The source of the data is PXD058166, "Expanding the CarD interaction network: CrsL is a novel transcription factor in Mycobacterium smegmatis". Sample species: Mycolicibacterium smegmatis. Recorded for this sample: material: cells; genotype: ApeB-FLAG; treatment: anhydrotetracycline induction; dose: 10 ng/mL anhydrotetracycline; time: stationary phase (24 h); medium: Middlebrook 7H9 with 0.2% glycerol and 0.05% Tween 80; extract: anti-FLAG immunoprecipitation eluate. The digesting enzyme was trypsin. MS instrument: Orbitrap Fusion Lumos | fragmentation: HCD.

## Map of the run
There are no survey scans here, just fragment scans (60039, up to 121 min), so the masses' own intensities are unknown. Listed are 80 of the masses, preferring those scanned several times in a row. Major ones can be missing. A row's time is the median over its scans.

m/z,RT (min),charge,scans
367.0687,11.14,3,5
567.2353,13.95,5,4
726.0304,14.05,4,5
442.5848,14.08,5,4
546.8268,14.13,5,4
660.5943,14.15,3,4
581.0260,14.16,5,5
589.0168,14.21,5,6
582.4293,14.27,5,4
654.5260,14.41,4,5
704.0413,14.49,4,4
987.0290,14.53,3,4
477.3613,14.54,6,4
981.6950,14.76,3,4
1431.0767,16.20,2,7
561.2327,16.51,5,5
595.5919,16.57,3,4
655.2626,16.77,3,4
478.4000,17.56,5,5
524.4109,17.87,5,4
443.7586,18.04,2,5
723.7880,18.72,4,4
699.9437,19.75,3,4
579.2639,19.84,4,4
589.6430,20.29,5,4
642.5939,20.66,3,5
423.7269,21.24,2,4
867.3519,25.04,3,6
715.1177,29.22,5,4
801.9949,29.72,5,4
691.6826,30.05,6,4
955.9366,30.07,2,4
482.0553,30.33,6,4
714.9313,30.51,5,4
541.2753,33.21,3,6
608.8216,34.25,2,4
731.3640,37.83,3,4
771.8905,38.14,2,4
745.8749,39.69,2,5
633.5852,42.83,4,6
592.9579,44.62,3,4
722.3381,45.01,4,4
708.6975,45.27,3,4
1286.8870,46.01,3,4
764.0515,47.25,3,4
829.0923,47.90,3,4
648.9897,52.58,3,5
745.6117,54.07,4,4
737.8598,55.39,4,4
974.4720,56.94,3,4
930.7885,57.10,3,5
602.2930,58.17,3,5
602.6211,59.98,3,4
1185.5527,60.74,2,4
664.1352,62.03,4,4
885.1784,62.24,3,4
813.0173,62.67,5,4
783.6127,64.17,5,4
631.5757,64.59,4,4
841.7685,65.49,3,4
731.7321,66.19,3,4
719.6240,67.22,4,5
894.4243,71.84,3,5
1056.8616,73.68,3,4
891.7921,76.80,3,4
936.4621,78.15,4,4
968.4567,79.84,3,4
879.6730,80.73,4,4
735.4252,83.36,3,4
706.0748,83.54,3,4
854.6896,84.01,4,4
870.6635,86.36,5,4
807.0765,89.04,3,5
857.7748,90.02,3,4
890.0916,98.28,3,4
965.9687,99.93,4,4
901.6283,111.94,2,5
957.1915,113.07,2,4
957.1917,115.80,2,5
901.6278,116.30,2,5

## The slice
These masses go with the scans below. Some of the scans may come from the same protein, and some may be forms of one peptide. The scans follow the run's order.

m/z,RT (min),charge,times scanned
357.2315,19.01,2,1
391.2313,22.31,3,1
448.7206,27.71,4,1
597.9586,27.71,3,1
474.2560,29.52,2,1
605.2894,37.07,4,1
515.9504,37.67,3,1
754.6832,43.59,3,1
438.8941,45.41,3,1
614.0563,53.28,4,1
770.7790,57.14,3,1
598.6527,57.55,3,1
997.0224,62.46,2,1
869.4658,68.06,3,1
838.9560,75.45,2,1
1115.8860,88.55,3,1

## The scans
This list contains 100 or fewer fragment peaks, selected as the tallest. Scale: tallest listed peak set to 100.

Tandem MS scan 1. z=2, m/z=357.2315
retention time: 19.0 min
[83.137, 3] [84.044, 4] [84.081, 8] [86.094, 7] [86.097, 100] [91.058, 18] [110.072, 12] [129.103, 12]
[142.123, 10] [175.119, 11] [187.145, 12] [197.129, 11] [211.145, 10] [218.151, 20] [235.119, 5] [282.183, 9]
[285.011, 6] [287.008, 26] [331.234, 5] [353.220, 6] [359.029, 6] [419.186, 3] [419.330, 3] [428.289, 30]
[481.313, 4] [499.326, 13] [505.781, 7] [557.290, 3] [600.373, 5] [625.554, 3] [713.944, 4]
Sequence: LTAPLAK [0.60]; alternatively LTAPIAK [0.35]
Mass alone cannot separate the I and L versions.
Protein: Alpha/beta hydrolase fold protein (MSMEI_3980, I7FP13)
Peak assignments, assuming the first:
imm. L/I: 86.097
y4: 428.289
y2: 218.151
y5: 499.326
a2: 187.145
y1-H2O: 129.103
b2-H2O: 197.129
int PL: 211.145
int APL: 282.183
imm. K-NH3: 84.081
int APLA: 353.220
y6: 600.373
y3: 331.234

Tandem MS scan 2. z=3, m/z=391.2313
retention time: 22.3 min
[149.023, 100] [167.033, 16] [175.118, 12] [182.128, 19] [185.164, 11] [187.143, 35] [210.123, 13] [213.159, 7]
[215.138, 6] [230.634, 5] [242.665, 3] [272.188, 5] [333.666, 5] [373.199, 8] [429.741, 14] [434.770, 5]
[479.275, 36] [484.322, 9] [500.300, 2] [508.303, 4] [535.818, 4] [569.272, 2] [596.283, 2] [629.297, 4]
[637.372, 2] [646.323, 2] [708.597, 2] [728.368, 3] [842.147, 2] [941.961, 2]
Sequence: TLVLVGERER [0.99]
Protein: Alpha/beta hydrolase fold protein (MSMEI_3980, I7FP13)
Peak assignments:
y8^2: 479.275
a2: 187.143
y7^2: 429.741
y1: 175.118
y6^2: 373.199
b2: 215.138
y3^2: 230.634
y5-NH3: 629.297
y9^2: 535.818
y6-NH3: 728.368
y5: 646.323

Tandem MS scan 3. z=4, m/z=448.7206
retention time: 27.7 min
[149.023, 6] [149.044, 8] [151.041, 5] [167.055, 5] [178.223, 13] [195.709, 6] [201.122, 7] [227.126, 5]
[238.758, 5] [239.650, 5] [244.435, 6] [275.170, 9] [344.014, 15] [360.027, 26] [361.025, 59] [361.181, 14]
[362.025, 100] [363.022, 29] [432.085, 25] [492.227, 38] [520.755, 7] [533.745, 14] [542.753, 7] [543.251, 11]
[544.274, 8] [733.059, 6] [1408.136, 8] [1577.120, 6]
Sequence: GRPHLC[Carbamidomethyl]FDTFNATQK [0.90]
Protein: Zinc-dependent alcohol dehydrogenase AdhE2 (adhE2, I7GBX4)
Peak assignments:
b8^2: 492.227
b6^2: 361.181
b9-H2O^2: 533.745
y2: 275.170
y5-NH3: 544.274
b9^2: 542.753

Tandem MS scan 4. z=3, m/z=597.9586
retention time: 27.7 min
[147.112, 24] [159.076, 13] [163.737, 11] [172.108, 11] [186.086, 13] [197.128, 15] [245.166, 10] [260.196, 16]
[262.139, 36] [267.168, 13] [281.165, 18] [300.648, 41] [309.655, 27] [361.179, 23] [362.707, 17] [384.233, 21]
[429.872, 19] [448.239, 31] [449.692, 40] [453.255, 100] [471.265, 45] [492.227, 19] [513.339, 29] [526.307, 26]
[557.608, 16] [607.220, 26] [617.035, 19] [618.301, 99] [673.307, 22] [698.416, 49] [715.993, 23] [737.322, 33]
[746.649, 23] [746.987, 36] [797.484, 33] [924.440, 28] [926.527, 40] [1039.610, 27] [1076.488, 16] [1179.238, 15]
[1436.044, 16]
Sequence: GRPHLC[Carbamidomethyl]FDTFNATQK [0.90]
Protein: Zinc-dependent alcohol dehydrogenase AdhE2 (adhE2, I7GBX4)
Peak assignments:
b4: 448.239
y8: 924.440
y1: 147.112
b6^2: 361.179
b11^2: 673.307
b8^2: 492.227
b5^2: 281.165

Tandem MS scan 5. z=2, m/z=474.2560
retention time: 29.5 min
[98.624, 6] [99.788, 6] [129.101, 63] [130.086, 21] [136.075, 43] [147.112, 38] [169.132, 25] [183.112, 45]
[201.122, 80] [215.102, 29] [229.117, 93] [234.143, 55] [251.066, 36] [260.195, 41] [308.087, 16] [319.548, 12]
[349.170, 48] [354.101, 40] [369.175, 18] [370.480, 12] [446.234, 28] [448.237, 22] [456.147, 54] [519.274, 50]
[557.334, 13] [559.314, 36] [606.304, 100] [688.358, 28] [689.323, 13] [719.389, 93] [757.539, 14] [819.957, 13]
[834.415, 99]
Sequence: IDLSAVDSK [0.99]
Protein: Polyprenol monophosphomannose synthase (ppm1, A0QZ12)
Peak assignments:
y6: 606.304
y8: 834.415
b2: 229.117
y7: 719.389
a2: 201.122
y1-H2O: 129.101
y2: 234.143
y5: 519.274
y3: 349.170
y1: 147.112
int VD: 215.102
y4: 448.237
y1-NH3: 130.086

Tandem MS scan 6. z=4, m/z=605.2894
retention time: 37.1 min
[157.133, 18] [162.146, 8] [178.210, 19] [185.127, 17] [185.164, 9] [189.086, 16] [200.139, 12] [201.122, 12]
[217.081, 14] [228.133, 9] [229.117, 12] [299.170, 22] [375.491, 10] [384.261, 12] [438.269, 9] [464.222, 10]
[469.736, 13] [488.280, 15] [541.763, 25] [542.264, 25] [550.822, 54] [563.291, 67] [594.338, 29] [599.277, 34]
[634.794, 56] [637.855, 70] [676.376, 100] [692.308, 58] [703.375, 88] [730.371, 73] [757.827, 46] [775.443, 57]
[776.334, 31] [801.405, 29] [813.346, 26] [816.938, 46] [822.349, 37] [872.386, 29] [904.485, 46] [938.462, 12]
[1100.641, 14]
Sequence: RGYSVLVEMDADGSHAPEELSR [0.99]
Protein: Polyprenol monophosphomannose synthase (ppm1, A0QZ12)
Peak assignments:
b6: 676.376
y6: 730.371
b5: 563.291
y13^2: 692.308
b7: 775.443
y12^2: 634.794
b8: 904.485
y14^2: 757.827
y15^2: 822.349
y11^2: 599.277
y7: 801.405
y15-H2O^2: 813.346
y10^2 13C: 542.264
y10^2: 541.763
y8^2: 469.736
y8: 938.462
int LS: 201.122
int VE: 229.117
b4: 464.222

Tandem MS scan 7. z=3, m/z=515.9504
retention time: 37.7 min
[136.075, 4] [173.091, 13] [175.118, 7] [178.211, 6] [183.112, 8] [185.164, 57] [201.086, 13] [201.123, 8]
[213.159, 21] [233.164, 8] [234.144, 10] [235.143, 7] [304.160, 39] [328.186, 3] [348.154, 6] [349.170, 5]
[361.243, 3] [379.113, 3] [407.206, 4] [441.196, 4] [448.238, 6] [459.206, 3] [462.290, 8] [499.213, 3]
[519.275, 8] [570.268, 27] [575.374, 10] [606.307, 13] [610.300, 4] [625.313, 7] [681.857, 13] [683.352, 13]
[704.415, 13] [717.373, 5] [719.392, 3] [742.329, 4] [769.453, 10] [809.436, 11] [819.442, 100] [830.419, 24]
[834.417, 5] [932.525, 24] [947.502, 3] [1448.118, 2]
Against scan 5, this peptide measures about 598.33 Da heavier. Recurring here: scan 5's y2, y3, y4, y5, y6, y7 and y8.
Sequence: EVLEKIDLSAVDSK [0.90]
Protein: Polyprenol monophosphomannose synthase (ppm1, A0QZ12)
Peak assignments:
y6: 606.307
b7-H2O: 809.436
y2: 234.144
a2: 201.123
y5: 519.275
y4: 448.238
y8: 834.417
y3: 349.170
y7: 719.392
y9: 947.502
Another precursor seems to contribute: VLDELTLTK (2+, m/z 516.30): b2 213.159, b3 328.186, y3 361.243, y4 462.290, y5 575.374, y6 704.415, y7 819.442, y8 932.525

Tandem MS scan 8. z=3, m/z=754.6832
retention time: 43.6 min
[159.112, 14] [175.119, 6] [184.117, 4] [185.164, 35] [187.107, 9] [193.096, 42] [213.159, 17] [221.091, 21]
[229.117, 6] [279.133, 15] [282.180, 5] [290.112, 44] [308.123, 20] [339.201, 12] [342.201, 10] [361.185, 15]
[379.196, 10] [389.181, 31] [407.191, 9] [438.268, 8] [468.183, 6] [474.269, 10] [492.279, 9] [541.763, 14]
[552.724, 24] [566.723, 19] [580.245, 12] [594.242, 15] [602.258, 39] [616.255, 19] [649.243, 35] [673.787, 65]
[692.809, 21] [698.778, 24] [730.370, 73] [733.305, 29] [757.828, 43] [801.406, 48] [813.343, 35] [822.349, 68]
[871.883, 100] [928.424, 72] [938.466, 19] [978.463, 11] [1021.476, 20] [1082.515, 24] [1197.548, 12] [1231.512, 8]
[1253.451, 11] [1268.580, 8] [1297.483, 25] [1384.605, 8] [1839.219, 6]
Against scan 6, the neutral mass is about 156.10 Da lighter. Recurring here: that scan's y6, y7, y8, y10^2, y14^2 and y15^2. Shifted by that mass: that scan's b4 to 308.123 (b3 here), b5 to 407.191 (b4 here).
Sequence: GYSVLVEMDADGSHAPEELSR [0.99]
Protein: Polyprenol monophosphomannose synthase (ppm1, A0QZ12)
Peak assignments:
y16^2: 871.883
y6: 730.370
y17^2: 928.424
y15^2: 822.349
y7: 801.406
b3-H2O: 290.112
y14^2: 757.828
a2: 193.096
int VL-CO: 185.164
y15-H2O^2: 813.343
b4-H2O: 389.181
y10: 1082.515
b2: 221.091
b3: 308.123
y19^2: 1021.476
y8: 938.466
int VL: 213.159
y10^2: 541.763
int SV-CO: 159.112
y11: 1197.548
a4: 379.196
int LVE: 342.201
b4: 407.191
int SV: 187.107
y12: 1268.580
int VE: 229.117
y1: 175.119

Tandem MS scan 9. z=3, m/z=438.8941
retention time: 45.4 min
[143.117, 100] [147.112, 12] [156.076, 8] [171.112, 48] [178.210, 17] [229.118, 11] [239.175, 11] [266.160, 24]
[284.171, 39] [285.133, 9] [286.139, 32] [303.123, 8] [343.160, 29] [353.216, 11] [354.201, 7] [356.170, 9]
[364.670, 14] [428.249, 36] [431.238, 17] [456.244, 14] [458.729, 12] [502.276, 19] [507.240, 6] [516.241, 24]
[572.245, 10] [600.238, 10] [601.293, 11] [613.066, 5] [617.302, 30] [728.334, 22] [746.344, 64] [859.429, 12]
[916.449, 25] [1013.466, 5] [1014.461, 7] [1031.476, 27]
Sequence: IGLDGIEDAFHK [0.99]
Protein: Zinc-dependent alcohol dehydrogenase AdhE2 (adhE2, I7GBX4)
Peak assignments:
a2: 143.117
y6: 746.344
b2: 171.112
y2: 284.171
a5: 428.249
int GLD: 286.139
y5: 617.302
int GLDG: 343.160
y9: 1031.476
y8: 916.449
y2-H2O: 266.160
y9^2: 516.241
y6-H2O: 728.334
y4: 502.276
y3: 431.238
b5: 456.244
y6-H2O^2: 364.670
y7: 859.429
y1: 147.112
y8^2: 458.729
y11^2: 601.293
int LD: 229.118
int FH: 285.133
int AFH: 356.170
y9-H2O^2: 507.240
y9-H2O: 1013.466

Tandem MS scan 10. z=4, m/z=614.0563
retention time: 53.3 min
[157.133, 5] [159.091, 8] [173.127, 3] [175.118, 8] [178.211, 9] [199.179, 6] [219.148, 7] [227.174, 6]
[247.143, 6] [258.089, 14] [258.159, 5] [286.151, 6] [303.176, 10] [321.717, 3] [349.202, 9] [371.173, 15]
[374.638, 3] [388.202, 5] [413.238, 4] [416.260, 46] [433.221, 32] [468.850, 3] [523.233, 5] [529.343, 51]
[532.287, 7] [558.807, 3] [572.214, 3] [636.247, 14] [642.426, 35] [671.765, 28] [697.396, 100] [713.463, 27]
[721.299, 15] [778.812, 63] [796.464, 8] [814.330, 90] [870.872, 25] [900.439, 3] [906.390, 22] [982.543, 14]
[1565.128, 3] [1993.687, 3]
Sequence: SAHTDYESHDQAVDALALILQR [0.99]
Protein: Alpha/beta hydrolase fold protein (MSMEI_3980, I7FP13)
Peak assignments:
b15^2: 814.330
b14^2: 778.812
y4: 529.343
y3: 416.260
y5: 642.426
b12^2: 671.765
y6: 713.463
b16^2: 870.872
b17^2: 906.390
b13^2: 721.299
b11^2: 636.247
y2: 303.176
y1: 175.118
int LI-CO: 199.179
int LI: 227.174
y2-NH3: 286.151
b10^2: 572.214
y5^2: 321.717
Another precursor seems to contribute: VFWVPGGLPTR (2+, m/z 614.84): b2 247.143, b3 433.221, b4 532.287, y7 697.396, y8 796.464, y9 982.543

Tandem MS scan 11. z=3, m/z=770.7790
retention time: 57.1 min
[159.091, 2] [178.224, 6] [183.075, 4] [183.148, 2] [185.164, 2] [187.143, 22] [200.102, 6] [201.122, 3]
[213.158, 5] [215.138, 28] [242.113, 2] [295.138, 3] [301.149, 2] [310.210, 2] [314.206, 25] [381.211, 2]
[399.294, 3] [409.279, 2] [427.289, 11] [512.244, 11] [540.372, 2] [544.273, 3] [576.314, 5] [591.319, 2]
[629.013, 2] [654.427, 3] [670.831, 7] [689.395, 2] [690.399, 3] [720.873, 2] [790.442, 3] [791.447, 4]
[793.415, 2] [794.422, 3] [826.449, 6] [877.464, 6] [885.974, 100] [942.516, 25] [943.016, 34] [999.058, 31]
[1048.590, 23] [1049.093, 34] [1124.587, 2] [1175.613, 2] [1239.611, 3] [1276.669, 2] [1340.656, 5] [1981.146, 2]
Sequence: TLVIIPTYNERENLPLIVGR [0.90]
Protein: Polyprenol monophosphomannose synthase (ppm1, A0QZ12)
Peak assignments:
y15^2: 885.974
y16^2 13C: 943.016
y18^2 13C: 1049.093
y17^2: 999.058
b2: 215.138
y16^2: 942.516
b3: 314.206
y18^2: 1048.590
a2: 187.143
b4: 427.289
int LV: 213.158
y6: 654.427
a4: 399.294
int LV-CO: 185.164
b4-H2O: 409.279
b5: 540.372

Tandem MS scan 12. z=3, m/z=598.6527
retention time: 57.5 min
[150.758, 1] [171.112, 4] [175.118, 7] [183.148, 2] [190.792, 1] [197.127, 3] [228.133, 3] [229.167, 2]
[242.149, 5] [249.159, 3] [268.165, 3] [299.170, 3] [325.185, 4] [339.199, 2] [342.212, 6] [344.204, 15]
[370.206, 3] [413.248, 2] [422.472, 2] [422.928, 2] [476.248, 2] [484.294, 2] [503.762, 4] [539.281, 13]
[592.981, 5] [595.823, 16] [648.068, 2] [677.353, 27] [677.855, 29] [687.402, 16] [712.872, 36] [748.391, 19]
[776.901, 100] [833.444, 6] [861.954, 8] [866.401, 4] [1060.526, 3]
Sequence: AGLGAAYLAGFDWGLRR [0.99]
Protein: Polyprenol monophosphomannose synthase (ppm1, A0QZ12)
Peak assignments:
y14^2: 776.901
y12^2: 712.872
y11^2 13C: 677.855
y11^2: 677.353
y13^2: 748.391
y5: 687.402
y10^2: 595.823
y5^2: 344.204
y9^2: 539.281
y16^2: 861.954
y1: 175.118
y15^2: 833.444
a5: 342.212
b3: 242.149
y8^2: 503.762
int GL: 171.112
b5: 370.206
y9-NH3: 1060.526
int GLG: 228.133
b4: 299.170
y4-NH3: 484.294

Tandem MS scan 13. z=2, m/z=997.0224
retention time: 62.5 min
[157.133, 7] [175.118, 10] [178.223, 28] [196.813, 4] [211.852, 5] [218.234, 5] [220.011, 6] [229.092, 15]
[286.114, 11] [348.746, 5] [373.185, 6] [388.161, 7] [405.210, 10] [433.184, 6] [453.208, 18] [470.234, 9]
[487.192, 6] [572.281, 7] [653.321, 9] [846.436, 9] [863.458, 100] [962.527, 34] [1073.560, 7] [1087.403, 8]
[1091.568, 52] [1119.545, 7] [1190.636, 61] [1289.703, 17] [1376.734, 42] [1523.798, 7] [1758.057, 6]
Sequence: AINNGFSVVEVPITFTER [0.99]
Protein: Polyprenol monophosphomannose synthase (ppm1, A0QZ12)
Peak assignments:
y7: 863.458
y10: 1190.636
y9: 1091.568
y12: 1376.734
y8: 962.527
b5-NH3: 453.208
y11: 1289.703
int NN: 229.092
int NNG: 286.114
y3: 405.210
y1: 175.118
y7-NH3: 846.436
y5: 653.321
b5: 470.234
y9-H2O: 1073.560
y13: 1523.798
a2: 157.133
int NNGF: 433.184

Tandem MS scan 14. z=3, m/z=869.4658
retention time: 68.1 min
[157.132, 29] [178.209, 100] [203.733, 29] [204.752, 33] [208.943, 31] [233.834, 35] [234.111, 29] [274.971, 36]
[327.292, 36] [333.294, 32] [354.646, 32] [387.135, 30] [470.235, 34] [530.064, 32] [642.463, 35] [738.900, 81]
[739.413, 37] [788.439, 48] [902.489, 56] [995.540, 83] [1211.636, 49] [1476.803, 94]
Sequence: AINNGFSVVEVPITFTERELGVSK [0.90]
Protein: Polyprenol monophosphomannose synthase (ppm1, A0QZ12)
Peak assignments:
y13: 1476.803
y18^2: 995.540
y13^2: 738.900
b9: 902.489
y22^2: 1211.636
y14^2: 788.439
b5: 470.235
a2: 157.132

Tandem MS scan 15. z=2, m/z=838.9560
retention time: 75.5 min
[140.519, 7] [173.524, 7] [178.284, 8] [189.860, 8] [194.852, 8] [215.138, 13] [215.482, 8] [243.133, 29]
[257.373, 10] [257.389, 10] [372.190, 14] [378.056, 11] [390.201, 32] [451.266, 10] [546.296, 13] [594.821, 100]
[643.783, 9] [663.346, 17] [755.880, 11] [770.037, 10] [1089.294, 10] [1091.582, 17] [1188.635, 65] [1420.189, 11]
Sequence: ELFVPPALFPDYLR [0.90]
Protein: Alpha/beta hydrolase fold protein (MSMEI_3980, I7FP13)
Peak assignments:
y10^2: 594.821
y10: 1188.635
b3: 390.201
b2: 243.133
y9: 1091.582
y5: 663.346
b3-H2O: 372.190
a2: 215.138
y9^2: 546.296
y3: 451.266

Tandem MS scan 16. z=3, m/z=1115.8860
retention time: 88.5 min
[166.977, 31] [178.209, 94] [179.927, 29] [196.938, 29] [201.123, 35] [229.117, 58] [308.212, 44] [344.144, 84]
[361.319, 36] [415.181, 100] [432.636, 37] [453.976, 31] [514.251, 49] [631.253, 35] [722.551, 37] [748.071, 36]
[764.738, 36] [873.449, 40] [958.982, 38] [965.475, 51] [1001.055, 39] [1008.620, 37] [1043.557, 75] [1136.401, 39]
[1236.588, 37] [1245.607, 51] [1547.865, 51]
Sequence: DLDAVETIQDLTDGFGADVVIDAVGRPETWK [0.60]; alternatively something else [0.40]
Protein: Zinc-dependent alcohol dehydrogenase AdhE2 (adhE2, I7GBX4), if the peptide is right
Peak assignments:
b4: 415.181
b3: 344.144
y9: 1043.557
b2: 229.117
b5: 514.251
y7: 873.449
y18^2: 958.982
y23-NH3^2: 1236.588
a2: 201.123

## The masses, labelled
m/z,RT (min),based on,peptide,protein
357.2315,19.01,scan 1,LTAPLAK (I or L uncertain),Alpha/beta hydrolase fold protein (I7FP13)
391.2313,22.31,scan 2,TLVLVGERER,Alpha/beta hydrolase fold protein (I7FP13)
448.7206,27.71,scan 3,GRPHLC[Carbamidomethyl]FDTFNATQK,adhE2
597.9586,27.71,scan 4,GRPHLC[Carbamidomethyl]FDTFNATQK,adhE2
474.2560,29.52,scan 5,IDLSAVDSK,ppm1
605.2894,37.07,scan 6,RGYSVLVEMDADGSHAPEELSR,ppm1
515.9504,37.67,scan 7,EVLEKIDLSAVDSK,ppm1
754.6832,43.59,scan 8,GYSVLVEMDADGSHAPEELSR,ppm1
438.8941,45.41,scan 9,IGLDGIEDAFHK,adhE2
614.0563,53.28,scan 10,SAHTDYESHDQAVDALALILQR,Alpha/beta hydrolase fold protein (I7FP13)
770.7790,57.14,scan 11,TLVIIPTYNERENLPLIVGR,ppm1
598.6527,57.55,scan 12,AGLGAAYLAGFDWGLRR,ppm1
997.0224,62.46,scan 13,AINNGFSVVEVPITFTER,ppm1
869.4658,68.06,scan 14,AINNGFSVVEVPITFTERELGVSK,ppm1
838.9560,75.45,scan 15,ELFVPPALFPDYLR,Alpha/beta hydrolase fold protein (I7FP13)
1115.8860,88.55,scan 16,DLDAVETIQDLTDGFGADVVIDAVGRPETWK (uncertain),"adhE2, if the peptide is right"

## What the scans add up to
- Scans 1, 2, 10 and 15: 4 peptides of Alpha/beta hydrolase fold protein (MSMEI_3980, I7FP13). These scans cover residues 62-83, 137-143, 154-167 and 200-209 of its 255 residues.
- Scans 3, 4 and 9: 2 peptides of Zinc-dependent alcohol dehydrogenase AdhE2 (adhE2, I7GBX4). These scans cover residues 102-116 and 337-348 of its 363 residues. Scan 16 may belong here too.
- Scans 5, 6, 7, 8, 11, 12, 13 and 14: 8 peptides of Polyprenol monophosphomannose synthase (ppm1, A0QZ12). These scans cover residues 24-43, 88-125, 187-200 and 212-235 of its 265 residues.